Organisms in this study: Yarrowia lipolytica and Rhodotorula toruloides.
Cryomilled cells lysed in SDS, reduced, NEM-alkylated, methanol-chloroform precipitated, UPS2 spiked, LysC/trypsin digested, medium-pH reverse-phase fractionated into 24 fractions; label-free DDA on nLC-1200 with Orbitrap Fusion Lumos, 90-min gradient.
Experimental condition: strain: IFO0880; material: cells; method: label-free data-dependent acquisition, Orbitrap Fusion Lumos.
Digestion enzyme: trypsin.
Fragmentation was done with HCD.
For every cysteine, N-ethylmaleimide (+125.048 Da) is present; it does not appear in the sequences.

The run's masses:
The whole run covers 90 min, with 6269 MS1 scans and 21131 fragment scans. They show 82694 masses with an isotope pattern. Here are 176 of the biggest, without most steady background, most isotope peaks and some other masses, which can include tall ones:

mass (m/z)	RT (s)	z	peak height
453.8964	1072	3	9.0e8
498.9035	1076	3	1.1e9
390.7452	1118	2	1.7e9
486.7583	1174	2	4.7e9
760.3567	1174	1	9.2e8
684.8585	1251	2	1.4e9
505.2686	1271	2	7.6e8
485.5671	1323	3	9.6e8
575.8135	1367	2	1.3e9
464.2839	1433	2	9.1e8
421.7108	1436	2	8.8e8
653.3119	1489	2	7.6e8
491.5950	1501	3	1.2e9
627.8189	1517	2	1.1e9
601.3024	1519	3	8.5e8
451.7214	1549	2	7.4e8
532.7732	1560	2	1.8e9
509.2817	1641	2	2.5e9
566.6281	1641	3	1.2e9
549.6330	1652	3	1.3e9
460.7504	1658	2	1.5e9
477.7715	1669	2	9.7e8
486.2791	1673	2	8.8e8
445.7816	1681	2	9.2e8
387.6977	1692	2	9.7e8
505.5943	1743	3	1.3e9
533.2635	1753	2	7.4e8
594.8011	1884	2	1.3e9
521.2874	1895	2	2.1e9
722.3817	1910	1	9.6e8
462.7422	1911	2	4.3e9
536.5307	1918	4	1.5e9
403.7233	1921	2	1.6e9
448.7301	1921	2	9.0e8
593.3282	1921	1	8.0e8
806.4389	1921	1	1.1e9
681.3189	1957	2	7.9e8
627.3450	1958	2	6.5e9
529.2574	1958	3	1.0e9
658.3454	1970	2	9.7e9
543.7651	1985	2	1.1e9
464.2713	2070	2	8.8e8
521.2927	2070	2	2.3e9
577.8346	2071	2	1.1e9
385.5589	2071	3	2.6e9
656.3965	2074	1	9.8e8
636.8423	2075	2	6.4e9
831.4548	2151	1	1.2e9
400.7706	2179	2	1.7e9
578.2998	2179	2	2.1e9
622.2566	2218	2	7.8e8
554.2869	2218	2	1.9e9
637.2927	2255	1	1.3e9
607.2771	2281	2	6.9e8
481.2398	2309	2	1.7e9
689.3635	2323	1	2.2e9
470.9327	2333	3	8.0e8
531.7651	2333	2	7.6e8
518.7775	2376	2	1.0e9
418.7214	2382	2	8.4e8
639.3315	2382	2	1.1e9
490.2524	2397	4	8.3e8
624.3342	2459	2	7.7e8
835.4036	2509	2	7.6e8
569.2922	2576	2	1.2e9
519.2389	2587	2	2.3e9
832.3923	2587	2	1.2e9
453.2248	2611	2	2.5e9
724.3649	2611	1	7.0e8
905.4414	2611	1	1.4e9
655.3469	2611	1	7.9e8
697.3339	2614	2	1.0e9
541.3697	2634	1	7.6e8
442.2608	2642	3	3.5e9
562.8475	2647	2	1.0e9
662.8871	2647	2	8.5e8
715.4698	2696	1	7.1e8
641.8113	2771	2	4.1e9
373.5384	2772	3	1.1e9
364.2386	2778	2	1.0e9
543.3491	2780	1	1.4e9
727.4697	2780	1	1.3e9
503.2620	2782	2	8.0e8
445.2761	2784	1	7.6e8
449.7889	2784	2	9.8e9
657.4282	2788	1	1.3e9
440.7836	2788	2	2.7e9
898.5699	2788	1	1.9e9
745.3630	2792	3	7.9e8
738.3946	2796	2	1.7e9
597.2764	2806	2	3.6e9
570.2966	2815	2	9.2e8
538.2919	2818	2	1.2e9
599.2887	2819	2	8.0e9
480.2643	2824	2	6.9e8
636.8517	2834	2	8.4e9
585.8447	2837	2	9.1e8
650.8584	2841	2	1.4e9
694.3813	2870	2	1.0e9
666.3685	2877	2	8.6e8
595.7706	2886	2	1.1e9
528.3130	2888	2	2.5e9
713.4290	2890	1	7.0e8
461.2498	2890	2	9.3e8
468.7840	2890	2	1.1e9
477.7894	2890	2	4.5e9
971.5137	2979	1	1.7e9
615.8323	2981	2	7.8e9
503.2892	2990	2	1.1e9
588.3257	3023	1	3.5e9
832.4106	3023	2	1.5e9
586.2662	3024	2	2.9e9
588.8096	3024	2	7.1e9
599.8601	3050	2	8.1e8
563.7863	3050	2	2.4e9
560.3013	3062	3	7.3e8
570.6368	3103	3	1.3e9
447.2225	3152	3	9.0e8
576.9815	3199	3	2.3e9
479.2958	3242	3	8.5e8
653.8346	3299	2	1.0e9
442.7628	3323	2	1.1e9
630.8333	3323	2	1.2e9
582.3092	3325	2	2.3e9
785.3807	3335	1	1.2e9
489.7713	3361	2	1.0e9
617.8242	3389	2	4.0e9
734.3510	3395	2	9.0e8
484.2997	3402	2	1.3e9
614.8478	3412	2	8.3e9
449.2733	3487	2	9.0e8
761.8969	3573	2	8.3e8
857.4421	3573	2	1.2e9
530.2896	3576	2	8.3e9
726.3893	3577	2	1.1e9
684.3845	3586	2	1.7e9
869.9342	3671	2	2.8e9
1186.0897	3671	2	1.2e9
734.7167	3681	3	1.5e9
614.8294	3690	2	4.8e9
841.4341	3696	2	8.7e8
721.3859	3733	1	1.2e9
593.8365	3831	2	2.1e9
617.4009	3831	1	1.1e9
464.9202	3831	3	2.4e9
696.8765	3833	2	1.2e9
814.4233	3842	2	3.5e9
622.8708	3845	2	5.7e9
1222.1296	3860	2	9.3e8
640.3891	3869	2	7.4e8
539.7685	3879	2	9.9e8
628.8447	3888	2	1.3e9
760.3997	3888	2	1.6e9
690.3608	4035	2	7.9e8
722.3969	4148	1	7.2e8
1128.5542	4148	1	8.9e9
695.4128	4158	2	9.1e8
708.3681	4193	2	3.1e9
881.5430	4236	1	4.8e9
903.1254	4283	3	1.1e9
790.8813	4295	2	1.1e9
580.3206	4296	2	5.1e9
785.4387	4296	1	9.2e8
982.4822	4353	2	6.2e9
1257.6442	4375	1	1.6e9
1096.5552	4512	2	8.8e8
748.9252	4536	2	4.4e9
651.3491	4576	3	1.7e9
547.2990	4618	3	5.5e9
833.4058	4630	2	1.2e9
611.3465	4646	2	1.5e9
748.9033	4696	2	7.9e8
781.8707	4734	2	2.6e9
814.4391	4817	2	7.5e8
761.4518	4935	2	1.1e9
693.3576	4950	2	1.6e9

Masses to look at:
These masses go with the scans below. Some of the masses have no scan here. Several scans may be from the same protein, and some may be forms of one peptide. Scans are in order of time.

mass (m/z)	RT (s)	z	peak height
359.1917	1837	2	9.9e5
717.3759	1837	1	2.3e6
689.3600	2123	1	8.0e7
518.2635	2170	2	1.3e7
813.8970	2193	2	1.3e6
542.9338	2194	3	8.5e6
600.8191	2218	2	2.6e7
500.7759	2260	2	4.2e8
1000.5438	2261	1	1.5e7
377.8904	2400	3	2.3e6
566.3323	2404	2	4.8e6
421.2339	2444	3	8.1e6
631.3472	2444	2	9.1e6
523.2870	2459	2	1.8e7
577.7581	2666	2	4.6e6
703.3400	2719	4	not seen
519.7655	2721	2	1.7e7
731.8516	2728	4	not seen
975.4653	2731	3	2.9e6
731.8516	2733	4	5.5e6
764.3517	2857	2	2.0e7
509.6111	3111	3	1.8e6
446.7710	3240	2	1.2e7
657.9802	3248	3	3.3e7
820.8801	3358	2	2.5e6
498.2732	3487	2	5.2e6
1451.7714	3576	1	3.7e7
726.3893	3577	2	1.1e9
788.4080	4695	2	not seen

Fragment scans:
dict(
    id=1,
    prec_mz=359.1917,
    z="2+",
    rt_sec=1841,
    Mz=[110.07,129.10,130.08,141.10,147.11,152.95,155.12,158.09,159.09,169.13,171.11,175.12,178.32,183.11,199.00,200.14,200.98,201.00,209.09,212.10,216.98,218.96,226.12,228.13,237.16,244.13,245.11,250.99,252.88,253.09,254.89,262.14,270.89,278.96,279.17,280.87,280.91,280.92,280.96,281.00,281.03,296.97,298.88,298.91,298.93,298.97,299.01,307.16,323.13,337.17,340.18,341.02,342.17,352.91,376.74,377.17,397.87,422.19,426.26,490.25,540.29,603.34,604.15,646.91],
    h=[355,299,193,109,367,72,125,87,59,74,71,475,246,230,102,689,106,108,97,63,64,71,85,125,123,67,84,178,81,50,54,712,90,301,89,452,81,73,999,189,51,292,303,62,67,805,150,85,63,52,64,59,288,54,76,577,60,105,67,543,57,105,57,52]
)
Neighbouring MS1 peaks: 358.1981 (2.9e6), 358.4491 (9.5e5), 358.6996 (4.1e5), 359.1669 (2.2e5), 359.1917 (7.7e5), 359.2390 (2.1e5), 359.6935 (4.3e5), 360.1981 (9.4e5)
Candidates, best first:
1) GGIIDDK	0.98
Source protein: Cohesin-associated protein Pds5 (AAT19DRAFT_9437, A0A2T0A261)
Annotated peaks: 129.10 = y1-H2O, 130.08 = y1-NH3, 147.11 = y1, 200.14 = a3, 228.13 = b3, 244.13 = y2-H2O, 245.11 = y2-NH3, 262.14 = y2, 377.17 = y3, 490.25 = y4, 603.34 = y5

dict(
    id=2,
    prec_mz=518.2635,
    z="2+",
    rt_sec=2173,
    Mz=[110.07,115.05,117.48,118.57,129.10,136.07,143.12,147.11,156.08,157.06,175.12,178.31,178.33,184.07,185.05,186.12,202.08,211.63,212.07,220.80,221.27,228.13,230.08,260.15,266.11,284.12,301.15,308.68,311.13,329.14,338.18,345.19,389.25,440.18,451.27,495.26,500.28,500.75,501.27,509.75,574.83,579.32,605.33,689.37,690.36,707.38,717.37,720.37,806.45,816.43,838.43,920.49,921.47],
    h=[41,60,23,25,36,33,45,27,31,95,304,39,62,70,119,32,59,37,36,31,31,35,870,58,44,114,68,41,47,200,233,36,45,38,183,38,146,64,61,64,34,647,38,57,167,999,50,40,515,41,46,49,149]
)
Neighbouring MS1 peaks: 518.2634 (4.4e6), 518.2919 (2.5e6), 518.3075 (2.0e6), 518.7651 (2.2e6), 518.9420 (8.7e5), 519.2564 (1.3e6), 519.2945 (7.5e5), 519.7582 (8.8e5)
Candidates, best first:
1) NN(+0.98)VQQLYR	0.75
2) N(+0.98)NVQQLYR	0.20
Localization is not certain.
Source protein: Cohesin-associated protein Pds5 (AAT19DRAFT_9437, A0A2T0A261)
Annotated peaks for the first candidate: 136.07 = Y immonium, 175.12 = y1, 202.08 = a2, 212.07 = b2-H2O, 228.13 = internal VQ, 230.08 = b2, 301.15 = a3, 311.13 = b3-H2O, 329.14 = b3, 338.18 = y2, 440.18 = b4-NH3, 451.27 = y3, 509.75 = prec-NH3++, 579.32 = y4, 690.36 = y5-NH3, 707.38 = y5, 806.45 = y6, 921.47 = y7

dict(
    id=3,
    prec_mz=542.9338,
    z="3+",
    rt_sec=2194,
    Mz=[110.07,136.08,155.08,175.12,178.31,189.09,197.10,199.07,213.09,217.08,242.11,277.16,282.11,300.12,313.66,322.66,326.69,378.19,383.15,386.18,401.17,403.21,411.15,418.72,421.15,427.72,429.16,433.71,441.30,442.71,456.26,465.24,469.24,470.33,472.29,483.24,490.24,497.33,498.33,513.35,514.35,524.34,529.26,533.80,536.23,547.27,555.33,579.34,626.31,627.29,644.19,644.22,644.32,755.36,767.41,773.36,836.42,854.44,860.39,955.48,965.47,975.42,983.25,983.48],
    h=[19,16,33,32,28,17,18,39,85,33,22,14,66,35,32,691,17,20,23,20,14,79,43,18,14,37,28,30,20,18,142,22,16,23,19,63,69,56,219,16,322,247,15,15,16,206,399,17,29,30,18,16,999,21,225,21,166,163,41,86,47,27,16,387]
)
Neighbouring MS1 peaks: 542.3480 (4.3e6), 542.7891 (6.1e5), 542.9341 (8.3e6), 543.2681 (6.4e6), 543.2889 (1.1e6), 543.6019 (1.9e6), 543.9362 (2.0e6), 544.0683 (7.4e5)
Candidates, best first:
1) IRADVPDSEPGSPMR	0.99
Source protein: histidine kinase (FGENESH: predicted gene_1.16, A0A0K3C6R1)
Annotated peaks: 155.08 = internal PG, 175.12 = y1, 189.09 = internal SE-CO, 199.07 = internal SE-H2O, 213.09 = internal PD, 217.08 = internal SE, 242.11 = internal PGS, 282.11 = internal PDS-H2O, 300.12 = internal PDS, 313.66 = y6-H2O++, 322.66 = y6++, 326.69 = b6++, 386.18 = y3-NH3, 403.21 = y3, 418.72 = b8-H2O++, 427.72 = b8++, 429.16 = internal PDSE, 456.26 = b4, 483.24 = b9-H2O++, 490.24 = y4, 529.26 = y5-H2O, 547.27 = y5, 555.33 = b5, 626.31 = y6-H2O, 627.29 = y6-NH3, 644.32 = y6, 767.41 = b7, 773.36 = y7, 836.42 = b8-H2O, 854.44 = b8, 860.39 = y8, 955.48 = a9, 965.47 = b9-H2O, 975.42 = y9, 983.48 = b9

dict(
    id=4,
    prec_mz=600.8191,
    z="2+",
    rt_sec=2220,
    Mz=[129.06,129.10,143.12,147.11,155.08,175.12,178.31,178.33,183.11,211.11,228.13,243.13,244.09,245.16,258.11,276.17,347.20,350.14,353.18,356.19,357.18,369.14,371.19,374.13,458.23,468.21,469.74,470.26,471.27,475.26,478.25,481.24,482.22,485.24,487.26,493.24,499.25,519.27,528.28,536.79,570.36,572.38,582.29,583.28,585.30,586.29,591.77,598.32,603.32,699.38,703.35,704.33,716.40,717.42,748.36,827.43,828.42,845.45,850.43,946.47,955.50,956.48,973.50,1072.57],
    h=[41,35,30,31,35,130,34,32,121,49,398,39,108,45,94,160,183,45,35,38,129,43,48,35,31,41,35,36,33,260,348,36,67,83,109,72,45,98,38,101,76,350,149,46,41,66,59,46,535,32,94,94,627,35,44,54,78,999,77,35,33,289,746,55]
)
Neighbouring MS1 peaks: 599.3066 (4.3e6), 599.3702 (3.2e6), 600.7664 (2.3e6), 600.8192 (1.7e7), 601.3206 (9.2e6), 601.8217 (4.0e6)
Candidates, best first:
1) GAVQELQQATR	0.99
Source protein: BY PROTMAP: gi|472582360|gb|EMS20052.1| syntaxin 16 [Rhodosporidium toruloides NP11] gi|647400264|emb|CDR45574.1| RHTO0S11e02124g1_1 [Rhodosporidium toruloides] (FGENESH: predicted gene_3.76, A0A0K3C7S0)
Annotated peaks: 129.06 = b2, 175.12 = y1, 228.13 = b3, 243.13 = internal EL, 258.11 = internal QE, 276.17 = y2, 347.20 = y3, 353.18 = internal QEL-H2O, 356.19 = b4, 357.18 = internal VQE, 371.19 = internal QEL, 458.23 = y4-NH3, 468.21 = b5-NH3, 470.26 = internal VQEL, 475.26 = y4, 478.25 = y8-H2O++, 485.24 = b5, 487.26 = y8++, 499.25 = internal QELQ, 528.28 = y9-NH3++, 536.79 = y9++, 585.30 = y5-H2O, 586.29 = y5-NH3, 598.32 = b6, 603.32 = y5, 699.38 = y6-NH3, 716.40 = y6, 827.43 = y7-H2O, 828.42 = y7-NH3, 845.45 = y7, 955.50 = y8-H2O, 956.48 = y8-NH3, 973.50 = y8, 1072.57 = y9

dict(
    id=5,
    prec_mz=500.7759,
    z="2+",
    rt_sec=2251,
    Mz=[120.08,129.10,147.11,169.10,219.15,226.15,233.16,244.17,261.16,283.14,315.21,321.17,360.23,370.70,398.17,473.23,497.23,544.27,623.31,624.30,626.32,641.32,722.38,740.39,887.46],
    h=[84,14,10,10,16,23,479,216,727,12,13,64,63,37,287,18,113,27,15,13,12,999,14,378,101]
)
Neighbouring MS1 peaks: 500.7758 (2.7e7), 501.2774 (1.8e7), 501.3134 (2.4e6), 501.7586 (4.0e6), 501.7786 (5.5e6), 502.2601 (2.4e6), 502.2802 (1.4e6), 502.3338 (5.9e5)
Candidates, best first:
1) IFVPANDPK	0.99
Source protein: Protein disulfide-isomerase (FGENESH: predicted gene_13.52, A0A0K3CT26)
Annotated peaks: 120.08 = F immonium, 129.10 = y1-H2O, 147.11 = y1, 169.10 = internal PA, 226.15 = y2-H2O, 233.16 = a2, 244.17 = y2, 261.16 = b2, 283.14 = internal PAN, 321.17 = y6++, 360.23 = b3, 370.70 = y7++, 398.17 = internal PAND, 473.23 = y4, 544.27 = y5, 623.31 = y6-H2O, 624.30 = y6-NH3, 641.32 = y6, 722.38 = y7-H2O, 740.39 = y7, 887.46 = y8

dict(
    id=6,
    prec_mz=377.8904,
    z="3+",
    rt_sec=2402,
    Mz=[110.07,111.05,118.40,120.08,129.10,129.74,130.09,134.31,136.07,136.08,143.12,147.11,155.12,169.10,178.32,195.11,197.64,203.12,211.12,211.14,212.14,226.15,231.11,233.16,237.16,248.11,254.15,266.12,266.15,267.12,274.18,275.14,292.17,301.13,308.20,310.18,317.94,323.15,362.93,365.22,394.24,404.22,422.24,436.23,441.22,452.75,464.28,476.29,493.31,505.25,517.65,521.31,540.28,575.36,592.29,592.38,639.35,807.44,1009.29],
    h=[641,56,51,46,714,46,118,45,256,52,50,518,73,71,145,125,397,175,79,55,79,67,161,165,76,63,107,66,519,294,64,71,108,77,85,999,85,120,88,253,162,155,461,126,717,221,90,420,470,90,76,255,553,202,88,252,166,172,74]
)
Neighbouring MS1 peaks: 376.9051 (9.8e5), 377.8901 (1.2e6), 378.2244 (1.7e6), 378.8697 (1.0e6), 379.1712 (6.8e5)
Candidates, best first:
1) VKPPAVVMYK	0.99
Source protein: Protein disulfide-isomerase (FGENESH: predicted gene_13.52, A0A0K3CT26)
Annotated peaks: 129.10 = y1-H2O, 130.09 = y1-NH3, 136.07 = Y immonium, 147.11 = y1, 169.10 = internal PA, 195.11 = internal PP, 203.12 = internal VM-CO, 211.14 = b2-NH3, 226.15 = internal KP, 231.11 = internal VM, 266.15 = internal PPA, 292.17 = y2-H2O, 308.20 = b3-NH3, 310.18 = y2, 365.22 = internal PPAV, 394.24 = internal KPPA, 404.22 = y7++, 441.22 = y3, 452.75 = y8++, 464.28 = internal PPAVV, 476.29 = b5-NH3, 493.31 = b5, 540.28 = y4, 575.36 = b6-NH3, 592.38 = b6, 639.35 = y5, 807.44 = y7

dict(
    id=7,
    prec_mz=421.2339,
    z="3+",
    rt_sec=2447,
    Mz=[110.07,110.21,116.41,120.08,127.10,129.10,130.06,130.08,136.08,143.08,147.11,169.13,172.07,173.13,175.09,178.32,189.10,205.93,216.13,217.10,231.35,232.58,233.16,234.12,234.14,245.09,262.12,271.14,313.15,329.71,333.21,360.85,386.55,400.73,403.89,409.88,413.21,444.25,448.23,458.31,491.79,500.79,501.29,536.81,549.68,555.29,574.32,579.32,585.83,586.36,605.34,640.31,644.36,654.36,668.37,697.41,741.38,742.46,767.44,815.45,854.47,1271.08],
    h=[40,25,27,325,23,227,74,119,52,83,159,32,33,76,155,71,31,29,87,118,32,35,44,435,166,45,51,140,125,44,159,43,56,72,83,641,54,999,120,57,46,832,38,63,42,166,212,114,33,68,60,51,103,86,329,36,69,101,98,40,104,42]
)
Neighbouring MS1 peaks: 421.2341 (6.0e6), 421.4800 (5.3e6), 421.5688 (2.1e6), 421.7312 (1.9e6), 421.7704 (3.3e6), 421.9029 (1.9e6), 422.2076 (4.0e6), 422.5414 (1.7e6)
Candidates, best first:
1) NFLSRPVDVSK	0.99
Source protein: phosphoserine transaminase (FGENESH: predicted gene_7.280, A0A0K3CE89)
Annotated peaks: 120.08 = F immonium, 129.10 = y1-H2O, 130.08 = y1-NH3, 147.11 = y1, 216.13 = y2-H2O, 234.12 = a2, 234.14 = y2, 245.09 = b2-NH3, 262.12 = b2, 333.21 = y3, 400.73 = y7++, 444.25 = y8++, 491.79 = y9-H2O++, 500.79 = y9++, 574.32 = y10++, 644.36 = y6

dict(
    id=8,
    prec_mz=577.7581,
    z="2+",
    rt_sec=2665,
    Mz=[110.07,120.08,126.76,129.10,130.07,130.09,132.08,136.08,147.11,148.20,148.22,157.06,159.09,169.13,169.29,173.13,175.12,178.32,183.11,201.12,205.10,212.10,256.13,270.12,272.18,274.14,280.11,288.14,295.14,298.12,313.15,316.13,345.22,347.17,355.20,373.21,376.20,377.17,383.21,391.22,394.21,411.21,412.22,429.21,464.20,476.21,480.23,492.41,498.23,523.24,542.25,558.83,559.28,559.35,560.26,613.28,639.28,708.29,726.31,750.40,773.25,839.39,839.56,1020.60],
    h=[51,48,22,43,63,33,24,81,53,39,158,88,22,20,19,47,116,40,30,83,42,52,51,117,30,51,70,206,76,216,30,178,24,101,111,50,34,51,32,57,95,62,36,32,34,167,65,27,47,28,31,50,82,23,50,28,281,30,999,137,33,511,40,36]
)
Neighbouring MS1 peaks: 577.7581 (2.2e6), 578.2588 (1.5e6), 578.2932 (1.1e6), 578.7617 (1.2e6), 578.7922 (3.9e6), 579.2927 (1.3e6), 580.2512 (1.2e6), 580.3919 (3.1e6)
Candidates, best first:
1) EWISYEGDR	0.99
Source protein: Protein disulfide-isomerase (FGENESH: predicted gene_13.52, A0A0K3CT26)
Annotated peaks: 136.08 = Y immonium, 159.09 = W immonium, 173.13 = internal IS-CO, 175.12 = y1, 183.11 = internal IS-H2O, 201.12 = internal IS, 288.14 = a2, 298.12 = b2-H2O, 316.13 = b2, 347.17 = y3, 411.21 = b3-H2O, 429.21 = b3, 476.21 = y4, 498.23 = b4-H2O, 639.28 = y5, 708.29 = y6-H2O, 726.31 = y6, 839.39 = y7

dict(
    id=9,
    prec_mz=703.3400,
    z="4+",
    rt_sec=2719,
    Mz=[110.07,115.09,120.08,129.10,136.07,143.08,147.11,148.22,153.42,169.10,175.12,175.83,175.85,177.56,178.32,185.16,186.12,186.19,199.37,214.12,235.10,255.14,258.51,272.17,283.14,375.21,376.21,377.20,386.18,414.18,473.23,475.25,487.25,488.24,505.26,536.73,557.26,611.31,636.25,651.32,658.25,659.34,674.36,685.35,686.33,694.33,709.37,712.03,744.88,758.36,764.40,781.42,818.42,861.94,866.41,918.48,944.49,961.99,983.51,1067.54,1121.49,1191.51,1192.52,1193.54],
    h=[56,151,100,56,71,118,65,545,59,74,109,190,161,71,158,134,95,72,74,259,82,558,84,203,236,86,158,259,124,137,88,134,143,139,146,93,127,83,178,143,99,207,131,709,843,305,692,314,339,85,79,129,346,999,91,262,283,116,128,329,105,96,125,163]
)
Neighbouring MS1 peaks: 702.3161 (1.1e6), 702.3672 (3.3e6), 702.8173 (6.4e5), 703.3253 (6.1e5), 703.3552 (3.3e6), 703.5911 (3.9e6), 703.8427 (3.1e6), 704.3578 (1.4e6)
Candidates, best first:
1) AAASSSSDPNSLSFAPVTHHNASGLTQR	0.90
Source protein: Pre-rRNA-processing protein PNO1 (FGENESH: predicted gene_6.240, A0A0K3CFV9)
Annotated peaks: 110.07 = H immonium, 115.09 = a2, 120.08 = F immonium, 143.08 = b2, 175.12 = y1, 186.12 = a3, 214.12 = b3, 283.14 = b4-H2O, 611.31 = y11++, 709.37 = y13++, 712.03 = y20+++, 744.88 = y14++, 818.42 = y15++, 861.94 = y16++, 866.41 = y25+++, 918.48 = y17++, 961.99 = y18++, 983.51 = y9, 1067.54 = y20++

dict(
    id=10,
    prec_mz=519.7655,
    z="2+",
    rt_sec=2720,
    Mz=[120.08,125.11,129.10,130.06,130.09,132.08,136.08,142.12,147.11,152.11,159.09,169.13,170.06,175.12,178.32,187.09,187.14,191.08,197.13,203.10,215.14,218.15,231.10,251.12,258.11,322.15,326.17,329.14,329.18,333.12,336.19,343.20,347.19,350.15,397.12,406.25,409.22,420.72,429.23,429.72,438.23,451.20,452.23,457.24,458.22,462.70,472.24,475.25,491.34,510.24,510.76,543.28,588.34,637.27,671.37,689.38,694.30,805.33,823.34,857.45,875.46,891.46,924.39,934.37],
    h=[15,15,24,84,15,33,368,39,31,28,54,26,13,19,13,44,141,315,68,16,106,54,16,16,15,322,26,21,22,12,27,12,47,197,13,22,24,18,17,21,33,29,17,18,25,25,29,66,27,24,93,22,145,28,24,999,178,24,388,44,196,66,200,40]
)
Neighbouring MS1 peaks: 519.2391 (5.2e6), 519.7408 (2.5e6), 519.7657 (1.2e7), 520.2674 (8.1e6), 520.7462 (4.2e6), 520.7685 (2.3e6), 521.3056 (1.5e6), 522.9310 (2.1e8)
Candidates, best first:
1) YWTLQEAK	0.99
Source protein: Hemerythrin-like domain-containing protein (AAT19DRAFT_15567, A0A2T0A7L6)
Annotated peaks: 129.10 = y1-H2O, 130.09 = y1-NH3, 136.08 = Y immonium, 147.11 = y1, 159.09 = W immonium, 218.15 = y2, 258.11 = internal QE, 322.15 = a2, 329.14 = internal QEA, 329.18 = y3-H2O, 336.19 = y6-H2O++, 343.20 = internal TLQ, 347.19 = y3, 350.15 = b2, 429.23 = y7-H2O++, 429.72 = y7-NH3++, 438.23 = y7++, 451.20 = b3, 457.24 = y4-H2O, 458.22 = y4-NH3, 472.24 = internal TLQE, 475.25 = y4, 510.76 = prec-H2O++, 588.34 = y5, 671.37 = y6-H2O, 689.38 = y6, 857.45 = y7-H2O, 875.46 = y7
Another precursor seems to contribute: LTEGCSFR (2+, m/z 519.24): 175.12 = y1, 215.14 = b2, 409.22 = y3, 637.27 = y4, 694.30 = y5, 823.34 = y6, 924.39 = y7

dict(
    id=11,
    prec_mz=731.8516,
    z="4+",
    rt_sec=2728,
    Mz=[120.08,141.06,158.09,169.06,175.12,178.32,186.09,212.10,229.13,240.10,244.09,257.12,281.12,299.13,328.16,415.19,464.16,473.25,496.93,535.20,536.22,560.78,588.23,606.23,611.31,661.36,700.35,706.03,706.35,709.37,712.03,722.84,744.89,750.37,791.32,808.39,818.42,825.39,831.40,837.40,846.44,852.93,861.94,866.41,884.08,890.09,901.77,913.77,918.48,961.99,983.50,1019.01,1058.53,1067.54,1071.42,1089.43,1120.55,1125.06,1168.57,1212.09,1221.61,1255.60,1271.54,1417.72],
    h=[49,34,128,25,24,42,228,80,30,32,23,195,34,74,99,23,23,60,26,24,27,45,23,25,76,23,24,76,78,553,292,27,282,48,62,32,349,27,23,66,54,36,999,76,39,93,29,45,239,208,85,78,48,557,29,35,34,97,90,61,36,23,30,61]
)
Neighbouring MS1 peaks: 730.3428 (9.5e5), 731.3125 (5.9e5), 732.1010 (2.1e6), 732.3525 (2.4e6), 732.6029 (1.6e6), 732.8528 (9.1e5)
Compared with scan 9, this peptide measures about 114.05 Da heavier. Recurring here: scan 9's y14++, y15++, y16++, y17++, y18++, y20++, y20+++ and y25+++. Shifted by that mass: scan 9's b2 to 257.12 (b3 here), b3 to 328.16 (b4 here).
Candidates, best first:
1) NAAASSSSDPNSLSFAPVTHHNASGLTQR	0.99
Source protein: Pre-rRNA-processing protein PNO1 (FGENESH: predicted gene_6.240, A0A0K3CFV9)
Annotated peaks: 120.08 = F immonium, 158.09 = a2, 169.06 = b2-NH3, 175.12 = y1, 186.09 = b2, 212.10 = internal PN, 229.13 = a3, 240.10 = b3-NH3, 257.12 = b3, 281.12 = internal PNS-H2O, 299.13 = internal PNS, 328.16 = b4, 415.19 = b5, 473.25 = y13+++, 496.93 = y14+++, 560.78 = y10++, 611.31 = y11++, 661.36 = y6, 700.35 = y13-H2O++, 709.37 = y13++, 712.03 = y20+++, 744.89 = y14++, 750.37 = y21+++, 791.32 = b9, 808.39 = y23+++, 818.42 = y15++, 837.40 = y24+++, 846.44 = y8, 852.93 = y16-H2O++, 861.94 = y16++, 866.41 = y25+++, 890.09 = y26+++, 913.77 = y27+++, 918.48 = y17++, 961.99 = y18++, 983.50 = y9, 1019.01 = y19++, 1058.53 = y20-H2O++, 1067.54 = y20++, 1071.42 = b12-H2O, 1089.43 = b12, 1120.55 = y10, 1125.06 = y21++, 1168.57 = y22++, 1212.09 = y23++, 1221.61 = y11, 1255.60 = y24++, 1271.54 = b14-H2O, 1417.72 = y13

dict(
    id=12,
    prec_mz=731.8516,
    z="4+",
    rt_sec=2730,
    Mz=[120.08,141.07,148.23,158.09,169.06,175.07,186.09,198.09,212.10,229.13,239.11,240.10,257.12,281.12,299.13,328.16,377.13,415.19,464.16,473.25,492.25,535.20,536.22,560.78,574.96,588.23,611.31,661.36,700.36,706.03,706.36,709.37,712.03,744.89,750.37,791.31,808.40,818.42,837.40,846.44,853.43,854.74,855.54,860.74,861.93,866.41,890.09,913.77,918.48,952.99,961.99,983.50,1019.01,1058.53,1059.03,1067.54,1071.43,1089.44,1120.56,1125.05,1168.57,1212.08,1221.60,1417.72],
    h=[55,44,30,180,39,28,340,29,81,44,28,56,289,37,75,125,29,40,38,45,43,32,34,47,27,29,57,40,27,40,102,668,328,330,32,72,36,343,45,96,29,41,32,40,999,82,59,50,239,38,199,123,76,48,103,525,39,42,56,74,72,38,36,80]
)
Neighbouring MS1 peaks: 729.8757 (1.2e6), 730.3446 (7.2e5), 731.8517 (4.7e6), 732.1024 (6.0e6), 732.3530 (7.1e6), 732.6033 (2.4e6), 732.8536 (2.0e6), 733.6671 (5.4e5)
The same precursor as scan 11 and at about the same time. The peaks in common include that scan's y21+++, y22++, y23++, y23+++, y24+++, y25+++, y26+++ and y27+++.
Candidates, best first:
1) NAAASSSSDPNSLSFAPVTHHNASGLTQR	0.99
Source protein: Pre-rRNA-processing protein PNO1 (FGENESH: predicted gene_6.240, A0A0K3CFV9)
Annotated peaks: 120.08 = F immonium, 158.09 = a2, 169.06 = b2-NH3, 175.07 = internal SS, 186.09 = b2, 212.10 = internal PN, 229.13 = a3, 239.11 = b3-H2O, 240.10 = b3-NH3, 257.12 = b3, 281.12 = internal PNS-H2O, 299.13 = internal PNS, 328.16 = b4, 377.13 = internal SSSD, 415.19 = b5, 473.25 = y13+++, 492.25 = y9++, 560.78 = y10++, 574.96 = y16+++, 611.31 = y11++, 661.36 = y6, 700.36 = y13-H2O++, 709.37 = y13++, 712.03 = y20+++, 744.89 = y14++, 750.37 = y21+++, 791.31 = b9, 808.40 = y23+++, 818.42 = y15++, 837.40 = y24+++, 846.44 = y8, 853.43 = y16-NH3++, 861.93 = y16++, 866.41 = y25+++, 890.09 = y26+++, 913.77 = y27+++, 918.48 = y17++, 952.99 = y18-H2O++, 961.99 = y18++, 983.50 = y9, 1019.01 = y19++, 1058.53 = y20-H2O++, 1059.03 = y20-NH3++, 1067.54 = y20++, 1071.43 = b12-H2O, 1089.44 = b12, 1120.56 = y10, 1125.05 = y21++, 1168.57 = y22++, 1212.08 = y23++, 1221.60 = y11, 1417.72 = y13

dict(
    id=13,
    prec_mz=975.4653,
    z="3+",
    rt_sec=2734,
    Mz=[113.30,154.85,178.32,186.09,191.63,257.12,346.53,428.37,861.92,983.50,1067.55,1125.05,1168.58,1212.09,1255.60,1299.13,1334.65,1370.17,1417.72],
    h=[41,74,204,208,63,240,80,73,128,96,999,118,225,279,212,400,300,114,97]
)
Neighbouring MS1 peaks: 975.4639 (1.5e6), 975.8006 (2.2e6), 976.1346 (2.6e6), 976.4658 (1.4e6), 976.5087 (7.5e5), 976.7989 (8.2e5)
Same neutral mass as scan 11, in a different charge state and at about the same time. The peaks in common include scan 11's b3, y9, y13, y20++, y21++, y22++, y23++ and y24++.
Candidates, best first:
1) NAAASSSSDPNSLSFAPVTHHNASGLTQR	0.90
Source protein: Pre-rRNA-processing protein PNO1 (FGENESH: predicted gene_6.240, A0A0K3CFV9)
Annotated peaks: 186.09 = b2, 257.12 = b3, 983.50 = y9, 1067.55 = y20++, 1125.05 = y21++, 1168.58 = y22++, 1212.09 = y23++, 1255.60 = y24++, 1299.13 = y25++, 1334.65 = y26++, 1370.17 = y27++, 1417.72 = y13

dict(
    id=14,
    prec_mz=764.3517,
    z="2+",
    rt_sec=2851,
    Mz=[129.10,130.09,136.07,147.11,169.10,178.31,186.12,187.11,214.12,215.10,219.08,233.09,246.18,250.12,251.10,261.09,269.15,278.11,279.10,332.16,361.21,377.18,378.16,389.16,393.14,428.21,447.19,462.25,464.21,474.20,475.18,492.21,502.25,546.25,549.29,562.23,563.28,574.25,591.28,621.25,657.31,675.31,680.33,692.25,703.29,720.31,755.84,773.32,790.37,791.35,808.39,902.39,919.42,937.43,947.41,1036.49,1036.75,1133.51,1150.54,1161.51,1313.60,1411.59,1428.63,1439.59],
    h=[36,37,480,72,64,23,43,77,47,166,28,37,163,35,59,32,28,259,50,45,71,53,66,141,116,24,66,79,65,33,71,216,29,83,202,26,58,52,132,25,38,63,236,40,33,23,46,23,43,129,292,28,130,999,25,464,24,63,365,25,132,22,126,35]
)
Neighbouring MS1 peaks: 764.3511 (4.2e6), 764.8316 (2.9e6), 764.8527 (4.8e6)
Candidates, best first:
1) VDYNVEQMSTDVK	0.99
Source protein: BY PROTMAP: gi|472582360|gb|EMS20052.1| syntaxin 16 [Rhodosporidium toruloides NP11] gi|647400264|emb|CDR45574.1| RHTO0S11e02124g1_1 [Rhodosporidium toruloides] (FGENESH: predicted gene_3.76, A0A0K3C7S0)
Annotated peaks: 129.10 = y1-H2O, 130.09 = y1-NH3, 136.07 = Y immonium, 147.11 = y1, 186.12 = internal NV-CO, 187.11 = a2, 214.12 = internal NV, 215.10 = b2, 219.08 = internal MS, 246.18 = y2, 250.12 = internal YN-CO, 251.10 = internal DY-CO, 278.11 = internal YN, 279.10 = internal DY, 361.21 = y3, 377.18 = internal YNV, 378.16 = b3, 393.14 = internal DYN, 462.25 = y4, 464.21 = a4, 474.20 = b4-H2O, 475.18 = b4-NH3, 492.21 = b4, 549.29 = y5, 563.28 = a5, 574.25 = b5-NH3, 591.28 = b5, 657.31 = y11++, 680.33 = y6, 703.29 = b6-NH3, 720.31 = b6, 755.84 = prec-NH3++, 790.37 = y7-H2O, 808.39 = y7, 919.42 = y8-H2O, 937.43 = y8, 1036.49 = y9, 1133.51 = y10-NH3, 1150.54 = y10, 1313.60 = y11, 1428.63 = y12

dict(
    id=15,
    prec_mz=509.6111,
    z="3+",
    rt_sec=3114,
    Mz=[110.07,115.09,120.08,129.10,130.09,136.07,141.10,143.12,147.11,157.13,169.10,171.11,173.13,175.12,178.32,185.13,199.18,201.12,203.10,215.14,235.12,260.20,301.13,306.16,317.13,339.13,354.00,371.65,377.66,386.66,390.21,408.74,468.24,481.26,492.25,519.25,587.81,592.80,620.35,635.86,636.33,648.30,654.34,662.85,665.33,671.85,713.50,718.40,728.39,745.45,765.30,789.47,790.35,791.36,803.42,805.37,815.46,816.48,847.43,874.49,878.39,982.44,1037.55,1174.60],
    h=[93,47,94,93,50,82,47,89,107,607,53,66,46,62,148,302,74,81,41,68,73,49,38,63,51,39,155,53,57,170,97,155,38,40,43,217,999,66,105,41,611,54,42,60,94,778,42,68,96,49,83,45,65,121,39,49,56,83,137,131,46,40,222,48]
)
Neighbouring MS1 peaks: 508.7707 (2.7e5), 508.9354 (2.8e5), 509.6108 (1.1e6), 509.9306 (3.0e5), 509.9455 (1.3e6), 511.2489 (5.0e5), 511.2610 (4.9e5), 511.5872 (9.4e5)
Candidates, best first:
1) ALAPHYEEAATILK	0.99
Source protein: Protein disulfide-isomerase (FGENESH: predicted gene_13.52, A0A0K3CT26)
Annotated peaks: 110.07 = H immonium, 129.10 = y1-H2O, 130.09 = y1-NH3, 136.07 = Y immonium, 141.10 = internal AP-CO, 147.11 = y1, 157.13 = a2, 169.10 = internal AP, 185.13 = b2, 215.14 = internal TI, 235.12 = internal PH, 260.20 = y2, 301.13 = internal HY, 306.16 = internal APH, 587.81 = y10++, 636.33 = y11++, 662.85 = y12-H2O++, 671.85 = y12++, 728.39 = y13++, 745.45 = y7, 874.49 = y8, 1037.55 = y9, 1174.60 = y10

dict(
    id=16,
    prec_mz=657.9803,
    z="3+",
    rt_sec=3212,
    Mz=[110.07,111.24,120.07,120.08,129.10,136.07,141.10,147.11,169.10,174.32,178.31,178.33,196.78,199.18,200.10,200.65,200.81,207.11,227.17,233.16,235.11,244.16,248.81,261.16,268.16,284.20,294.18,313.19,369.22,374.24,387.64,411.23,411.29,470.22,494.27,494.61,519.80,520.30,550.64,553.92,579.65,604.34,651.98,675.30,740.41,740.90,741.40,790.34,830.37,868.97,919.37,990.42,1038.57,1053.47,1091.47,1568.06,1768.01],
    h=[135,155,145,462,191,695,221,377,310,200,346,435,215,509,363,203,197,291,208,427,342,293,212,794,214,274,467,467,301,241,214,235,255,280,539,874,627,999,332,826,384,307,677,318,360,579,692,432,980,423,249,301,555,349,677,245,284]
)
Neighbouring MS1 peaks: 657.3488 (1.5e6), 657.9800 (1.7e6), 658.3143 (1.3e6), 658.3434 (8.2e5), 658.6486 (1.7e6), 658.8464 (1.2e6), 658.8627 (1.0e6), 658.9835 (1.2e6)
Candidates, best first:
1) QALPAVSDVTAEN(+0.98)HDEFK	0.98
Source protein: Protein disulfide-isomerase (FGENESH: predicted gene_13.52, A0A0K3CT26)
Annotated peaks: 110.07 = H immonium, 120.08 = F immonium, 129.10 = y1-H2O, 147.11 = y1, 200.10 = b2, 268.16 = internal PAV, 294.18 = y2, 313.19 = b3, 470.22 = internal PAVSD, 553.92 = y15+++, 651.98 = prec-H2O+++, 675.30 = y5, 790.34 = y6, 830.37 = y15++, 919.37 = y7, 990.42 = y8, 1091.47 = y9

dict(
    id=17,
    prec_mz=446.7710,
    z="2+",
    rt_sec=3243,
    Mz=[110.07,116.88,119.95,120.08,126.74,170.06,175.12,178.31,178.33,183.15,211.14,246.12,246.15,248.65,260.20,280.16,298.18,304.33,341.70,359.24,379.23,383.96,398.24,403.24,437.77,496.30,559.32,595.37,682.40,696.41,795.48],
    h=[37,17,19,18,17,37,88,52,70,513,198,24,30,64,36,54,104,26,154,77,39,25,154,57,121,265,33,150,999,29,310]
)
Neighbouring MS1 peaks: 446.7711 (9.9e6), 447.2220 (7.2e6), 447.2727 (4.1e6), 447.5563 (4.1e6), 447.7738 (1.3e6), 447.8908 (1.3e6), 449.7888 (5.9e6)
Candidates, best first:
1) PLSVHLAR	0.99
Source protein: histidine kinase (FGENESH: predicted gene_1.16, A0A0K3C6R1)
Annotated peaks: 110.07 = H immonium, 175.12 = y1, 183.15 = a2, 211.14 = b2, 246.15 = y2, 248.65 = y4++, 280.16 = b3-H2O, 298.18 = b3, 341.70 = y6++, 359.24 = y3, 379.23 = b4-H2O, 398.24 = y7++, 437.77 = prec-H2O++, 496.30 = y4, 595.37 = y5, 682.40 = y6, 795.48 = y7

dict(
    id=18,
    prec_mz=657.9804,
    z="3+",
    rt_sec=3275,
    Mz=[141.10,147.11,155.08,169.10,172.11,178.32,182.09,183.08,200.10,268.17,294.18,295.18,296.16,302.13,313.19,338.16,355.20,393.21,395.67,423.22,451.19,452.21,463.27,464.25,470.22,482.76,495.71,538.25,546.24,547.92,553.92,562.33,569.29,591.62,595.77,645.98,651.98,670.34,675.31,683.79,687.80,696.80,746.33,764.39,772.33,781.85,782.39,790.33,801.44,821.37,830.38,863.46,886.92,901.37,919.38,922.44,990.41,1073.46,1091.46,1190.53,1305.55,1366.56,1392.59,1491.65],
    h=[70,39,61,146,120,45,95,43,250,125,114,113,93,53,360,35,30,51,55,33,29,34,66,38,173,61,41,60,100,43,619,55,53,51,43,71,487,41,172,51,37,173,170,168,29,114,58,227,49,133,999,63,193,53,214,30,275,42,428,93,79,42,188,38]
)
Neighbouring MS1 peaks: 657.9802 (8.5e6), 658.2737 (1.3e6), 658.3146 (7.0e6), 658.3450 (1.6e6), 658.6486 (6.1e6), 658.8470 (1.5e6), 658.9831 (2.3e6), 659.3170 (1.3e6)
Same precursor as scan 16. Shared peaks include scan 16's y2, y5, y6, y7, y8, y9, y15++ and y15+++.
Candidates, best first:
1) QALPAVSDVTAEN(+0.98)HDEFK	0.99
Source protein: Protein disulfide-isomerase (FGENESH: predicted gene_13.52, A0A0K3CT26)
Annotated peaks: 141.10 = internal PA-CO, 147.11 = y1, 169.10 = internal PA, 172.11 = a2, 182.09 = b2-H2O, 183.08 = b2-NH3, 200.10 = b2, 268.17 = internal PAV, 294.18 = y2, 295.18 = b3-H2O, 296.16 = b3-NH3, 302.13 = internal VSD, 313.19 = b3, 338.16 = y5++, 355.20 = internal PAVS, 393.21 = b4-NH3, 395.67 = y6++, 423.22 = y3, 451.19 = y7-H2O++, 463.27 = b5-H2O, 464.25 = b5-NH3, 470.22 = internal PAVSD, 495.71 = y8++, 538.25 = y4, 546.24 = y9++, 553.92 = y15+++, 562.33 = b6-H2O, 569.29 = internal PAVSDV, 591.62 = y16+++, 595.77 = y10++, 651.98 = prec-H2O+++, 675.31 = y5, 687.80 = y12-H2O++, 696.80 = y12++, 746.33 = y13++, 764.39 = b8-H2O, 772.33 = y6-H2O, 781.85 = y14++, 790.33 = y6, 821.37 = y15-H2O++, 830.38 = y15++, 863.46 = b9-H2O, 886.92 = y16++, 901.37 = y7-H2O, 919.38 = y7, 922.44 = y17++, 990.41 = y8, 1073.46 = y9-H2O, 1091.46 = y9, 1190.53 = y10, 1305.55 = y11, 1392.59 = y12, 1491.65 = y13

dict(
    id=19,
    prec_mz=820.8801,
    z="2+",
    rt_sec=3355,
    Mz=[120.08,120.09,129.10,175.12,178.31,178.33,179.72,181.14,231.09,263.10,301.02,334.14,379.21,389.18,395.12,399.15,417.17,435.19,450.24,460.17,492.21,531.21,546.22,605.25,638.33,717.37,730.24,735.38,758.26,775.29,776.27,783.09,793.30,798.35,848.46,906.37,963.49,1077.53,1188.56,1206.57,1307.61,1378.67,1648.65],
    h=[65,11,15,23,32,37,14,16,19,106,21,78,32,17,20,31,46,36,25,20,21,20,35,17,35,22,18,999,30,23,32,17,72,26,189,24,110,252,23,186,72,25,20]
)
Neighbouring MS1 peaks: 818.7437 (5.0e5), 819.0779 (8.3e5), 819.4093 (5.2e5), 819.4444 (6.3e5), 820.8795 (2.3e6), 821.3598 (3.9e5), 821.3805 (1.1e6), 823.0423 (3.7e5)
Candidates, best first:
1) FDATENDIPSTAGFR	0.99
Source protein: Protein disulfide-isomerase (FGENESH: predicted gene_13.52, A0A0K3CT26)
Annotated peaks: 120.08 = F immonium, 175.12 = y1, 231.09 = internal TE, 263.10 = b2, 334.14 = b3, 379.21 = y3, 417.17 = b4-H2O, 435.19 = b4, 450.24 = y4, 460.17 = internal TEND, 546.22 = b5-H2O, 638.33 = y6, 717.37 = y7-H2O, 735.38 = y7, 775.29 = b7-H2O, 776.27 = b7-NH3, 793.30 = b7, 848.46 = y8, 906.37 = b8, 963.49 = y9, 1077.53 = y10, 1188.56 = y11-H2O, 1206.57 = y11, 1307.61 = y12, 1378.67 = y13

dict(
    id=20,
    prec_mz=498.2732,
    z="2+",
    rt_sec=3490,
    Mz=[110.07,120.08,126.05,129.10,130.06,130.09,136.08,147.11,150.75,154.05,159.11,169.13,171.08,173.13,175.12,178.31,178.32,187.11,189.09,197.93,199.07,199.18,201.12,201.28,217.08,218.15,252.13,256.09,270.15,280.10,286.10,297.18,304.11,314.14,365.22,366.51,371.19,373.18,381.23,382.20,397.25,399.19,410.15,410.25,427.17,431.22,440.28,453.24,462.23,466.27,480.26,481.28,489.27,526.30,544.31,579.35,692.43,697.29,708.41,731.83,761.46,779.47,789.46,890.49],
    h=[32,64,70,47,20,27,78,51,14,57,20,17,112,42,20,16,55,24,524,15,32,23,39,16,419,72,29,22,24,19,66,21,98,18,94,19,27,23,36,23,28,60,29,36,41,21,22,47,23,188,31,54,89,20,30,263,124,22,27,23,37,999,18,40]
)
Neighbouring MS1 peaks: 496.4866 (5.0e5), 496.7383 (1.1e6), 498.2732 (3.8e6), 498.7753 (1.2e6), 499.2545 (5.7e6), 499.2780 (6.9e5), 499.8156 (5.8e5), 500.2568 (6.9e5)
Candidates, best first:
1) SESLLTFAK	0.99
Source protein: Protein disulfide-isomerase (FGENESH: predicted gene_13.52, A0A0K3CT26)
Annotated peaks: 120.08 = F immonium, 129.10 = y1-H2O, 130.09 = y1-NH3, 147.11 = y1, 189.09 = a2, 199.07 = b2-H2O, 201.12 = y2-NH3, 217.08 = b2, 218.15 = y2, 286.10 = b3-H2O, 304.11 = b3, 365.22 = y3, 381.23 = y7-H2O++, 399.19 = b4-H2O, 466.27 = y4, 489.27 = prec-H2O++, 579.35 = y5, 692.43 = y6, 761.46 = y7-H2O, 779.47 = y7, 890.49 = y8-H2O

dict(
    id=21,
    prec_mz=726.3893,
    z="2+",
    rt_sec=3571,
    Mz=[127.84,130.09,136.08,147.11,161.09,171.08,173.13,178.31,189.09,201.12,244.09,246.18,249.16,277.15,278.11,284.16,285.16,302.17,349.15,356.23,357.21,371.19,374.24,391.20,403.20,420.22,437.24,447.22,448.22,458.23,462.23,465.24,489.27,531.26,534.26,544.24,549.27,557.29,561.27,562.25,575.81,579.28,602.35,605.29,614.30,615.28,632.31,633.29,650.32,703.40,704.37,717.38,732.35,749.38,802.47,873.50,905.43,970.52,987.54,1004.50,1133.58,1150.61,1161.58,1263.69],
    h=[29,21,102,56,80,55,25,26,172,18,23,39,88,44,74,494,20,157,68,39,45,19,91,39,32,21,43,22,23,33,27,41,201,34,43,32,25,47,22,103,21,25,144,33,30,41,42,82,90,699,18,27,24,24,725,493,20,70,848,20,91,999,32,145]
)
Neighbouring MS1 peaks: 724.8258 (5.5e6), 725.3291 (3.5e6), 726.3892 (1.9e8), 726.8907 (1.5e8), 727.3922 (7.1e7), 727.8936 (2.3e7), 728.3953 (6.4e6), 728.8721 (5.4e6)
Candidates, best first:
1) TSIYNAVTLDQVK	0.99
Source protein: phosphoserine transaminase (FGENESH: predicted gene_7.280, A0A0K3CE89)
Annotated peaks: 130.09 = y1-NH3, 136.08 = Y immonium, 147.11 = y1, 161.09 = a2, 171.08 = b2-H2O, 173.13 = internal SI-CO, 189.09 = b2, 201.12 = internal SI, 244.09 = internal DQ, 246.18 = y2, 249.16 = internal IY-CO, 277.15 = internal IY, 278.11 = internal YN, 284.16 = b3-H2O, 285.16 = internal NAV, 302.17 = b3, 349.15 = internal YNA, 356.23 = y3-H2O, 357.21 = y3-NH3, 374.24 = y3, 391.20 = internal IYN, 437.24 = a4, 447.22 = b4-H2O, 448.22 = internal YNAV, 458.23 = internal TLDQ, 462.23 = internal IYNA, 465.24 = b4, 489.27 = y4, 562.25 = b5-NH3, 575.81 = y10++, 579.28 = b5, 602.35 = y5, 632.31 = b6-H2O, 633.29 = b6-NH3, 650.32 = b6, 703.40 = y6, 717.38 = prec-H2O++, 732.35 = b7-NH3, 749.38 = b7, 802.47 = y7, 873.50 = y8, 970.52 = y9-NH3, 987.54 = y9, 1133.58 = y10-NH3, 1150.61 = y10, 1263.69 = y11

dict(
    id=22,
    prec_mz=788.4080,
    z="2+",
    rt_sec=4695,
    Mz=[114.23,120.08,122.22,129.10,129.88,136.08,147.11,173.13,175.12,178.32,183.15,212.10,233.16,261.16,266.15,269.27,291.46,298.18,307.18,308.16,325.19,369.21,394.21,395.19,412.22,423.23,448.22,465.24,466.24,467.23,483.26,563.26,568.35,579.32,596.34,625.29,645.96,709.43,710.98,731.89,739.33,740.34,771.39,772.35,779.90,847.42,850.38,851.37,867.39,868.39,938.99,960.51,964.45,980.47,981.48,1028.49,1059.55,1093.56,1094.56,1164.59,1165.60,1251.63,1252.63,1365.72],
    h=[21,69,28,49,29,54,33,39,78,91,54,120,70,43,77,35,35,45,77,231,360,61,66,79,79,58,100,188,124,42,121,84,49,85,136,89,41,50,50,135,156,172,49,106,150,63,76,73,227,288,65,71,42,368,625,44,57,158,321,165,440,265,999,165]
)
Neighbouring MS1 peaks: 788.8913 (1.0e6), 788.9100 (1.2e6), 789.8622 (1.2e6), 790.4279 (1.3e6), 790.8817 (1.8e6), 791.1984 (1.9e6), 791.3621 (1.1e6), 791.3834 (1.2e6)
Candidates, best first:
1) NPISAILQNSDFTR	0.99
Source protein: histidine kinase (FGENESH: predicted gene_1.16, A0A0K3C6R1)
Annotated peaks: 120.08 = F immonium, 175.12 = y1, 212.10 = b2, 298.18 = internal PIS, 307.18 = b3-H2O, 308.16 = b3-NH3, 325.19 = b3, 369.21 = internal PISA, 394.21 = b4-H2O, 395.19 = b4-NH3, 412.22 = b4, 423.23 = y3, 465.24 = b5-H2O, 483.26 = b5, 568.35 = a6, 579.32 = b6-NH3, 596.34 = b6, 625.29 = y5, 709.43 = b7, 739.33 = y6, 779.90 = prec-NH3++, 867.39 = y7, 980.47 = y8, 1093.56 = y9, 1164.59 = y10, 1251.63 = y11

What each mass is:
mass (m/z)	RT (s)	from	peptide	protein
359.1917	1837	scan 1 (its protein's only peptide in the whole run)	GGIIDDK	Cohesin-associated protein Pds5 (A0A2T0A261) (rests on one peptide)
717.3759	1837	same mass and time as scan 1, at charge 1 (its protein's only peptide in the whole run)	GGIIDDK	Cohesin-associated protein Pds5 (A0A2T0A261) (rests on one peptide)
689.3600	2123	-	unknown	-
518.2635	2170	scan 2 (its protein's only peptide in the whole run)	NN(+0.98)VQQLYR (site uncertain)	Cohesin-associated protein Pds5 (A0A2T0A261) (rests on one peptide)
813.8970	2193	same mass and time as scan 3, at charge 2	IRADVPDSEPGSPMR	histidine kinase (A0A0K3C6R1)
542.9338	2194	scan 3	IRADVPDSEPGSPMR	histidine kinase (A0A0K3C6R1)
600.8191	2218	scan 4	GAVQELQQATR	BY PROTMAP: gi|472582360|gb|EMS20052.1| syntaxin 16 [Rhodosporidium toruloides NP11] gi|647400264|emb|CDR45574.1| RHTO0S11e02124g1_1 [Rhodosporidium toruloides] (A0A0K3C7S0)
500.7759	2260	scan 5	IFVPANDPK	Protein disulfide-isomerase (A0A0K3CT26)
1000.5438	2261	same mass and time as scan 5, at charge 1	IFVPANDPK	Protein disulfide-isomerase (A0A0K3CT26)
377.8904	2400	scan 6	VKPPAVVMYK	Protein disulfide-isomerase (A0A0K3CT26)
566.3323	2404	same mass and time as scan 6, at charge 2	VKPPAVVMYK	Protein disulfide-isomerase (A0A0K3CT26)
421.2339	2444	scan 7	NFLSRPVDVSK	phosphoserine transaminase (A0A0K3CE89)
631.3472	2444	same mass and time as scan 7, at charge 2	NFLSRPVDVSK	phosphoserine transaminase (A0A0K3CE89)
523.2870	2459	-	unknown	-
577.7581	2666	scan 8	EWISYEGDR	Protein disulfide-isomerase (A0A0K3CT26)
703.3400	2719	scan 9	AAASSSSDPNSLSFAPVTHHNASGLTQR	Pre-rRNA-processing protein PNO1 (A0A0K3CFV9)
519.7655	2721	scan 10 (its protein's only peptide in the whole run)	YWTLQEAK	Hemerythrin-like domain-containing protein (A0A2T0A7L6) (rests on one peptide)
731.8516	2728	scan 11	NAAASSSSDPNSLSFAPVTHHNASGLTQR	Pre-rRNA-processing protein PNO1 (A0A0K3CFV9)
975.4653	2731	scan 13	NAAASSSSDPNSLSFAPVTHHNASGLTQR	Pre-rRNA-processing protein PNO1 (A0A0K3CFV9)
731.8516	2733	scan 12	NAAASSSSDPNSLSFAPVTHHNASGLTQR	Pre-rRNA-processing protein PNO1 (A0A0K3CFV9)
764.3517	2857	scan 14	VDYNVEQMSTDVK	BY PROTMAP: gi|472582360|gb|EMS20052.1| syntaxin 16 [Rhodosporidium toruloides NP11] gi|647400264|emb|CDR45574.1| RHTO0S11e02124g1_1 [Rhodosporidium toruloides] (A0A0K3C7S0)
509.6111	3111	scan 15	ALAPHYEEAATILK	Protein disulfide-isomerase (A0A0K3CT26)
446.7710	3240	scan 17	PLSVHLAR	histidine kinase (A0A0K3C6R1)
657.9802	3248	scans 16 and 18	QALPAVSDVTAEN(+0.98)HDEFK	Protein disulfide-isomerase (A0A0K3CT26)
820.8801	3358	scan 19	FDATENDIPSTAGFR	Protein disulfide-isomerase (A0A0K3CT26)
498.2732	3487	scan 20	SESLLTFAK	Protein disulfide-isomerase (A0A0K3CT26)
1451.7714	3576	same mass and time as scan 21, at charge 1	TSIYNAVTLDQVK	phosphoserine transaminase (A0A0K3CE89)
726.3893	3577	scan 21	TSIYNAVTLDQVK	phosphoserine transaminase (A0A0K3CE89)
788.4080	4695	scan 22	NPISAILQNSDFTR	histidine kinase (A0A0K3C6R1)

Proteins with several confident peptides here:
- Scans 1 and 2: 2 peptides of Cohesin-associated protein Pds5 (AAT19DRAFT_9437, A0A2T0A261). These scans cover residues 604-610 and 664-671 of its 1466 residues.
- Scans 3, 17 and 22: 3 peptides of histidine kinase (FGENESH: predicted gene_1.16, A0A0K3C6R1). These scans cover residues 333-340, 660-673 and 1093-1107 of its 1197 residues.
- Scans 4 and 14: 2 peptides of BY PROTMAP: gi|472582360|gb|EMS20052.1| syntaxin 16 [Rhodosporidium toruloides NP11] gi|647400264|emb|CDR45574.1| RHTO0S11e02124g1_1 [Rhodosporidium toruloides] (FGENESH: predicted gene_3.76, A0A0K3C7S0). These scans cover residues 314-337 of its 450 residues.
- Scans 5, 6, 8, 15, 16, 18, 19 and 20: 7 peptides of Protein disulfide-isomerase (FGENESH: predicted gene_13.52, A0A0K3CT26). These scans cover residues 106-119, 175-192, 241-250, 265-273, 301-309, 464-478 and 494-502 of its 795 residues.
- Scans 7 and 21: 2 peptides of phosphoserine transaminase (FGENESH: predicted gene_7.280, A0A0K3CE89). These scans cover residues 217-227 and 394-406 of its 420 residues.
- Scans 9, 11, 12 and 13: 2 peptides of Pre-rRNA-processing protein PNO1 (FGENESH: predicted gene_6.240, A0A0K3CFV9). These scans cover residues 136-164 of its 341 residues.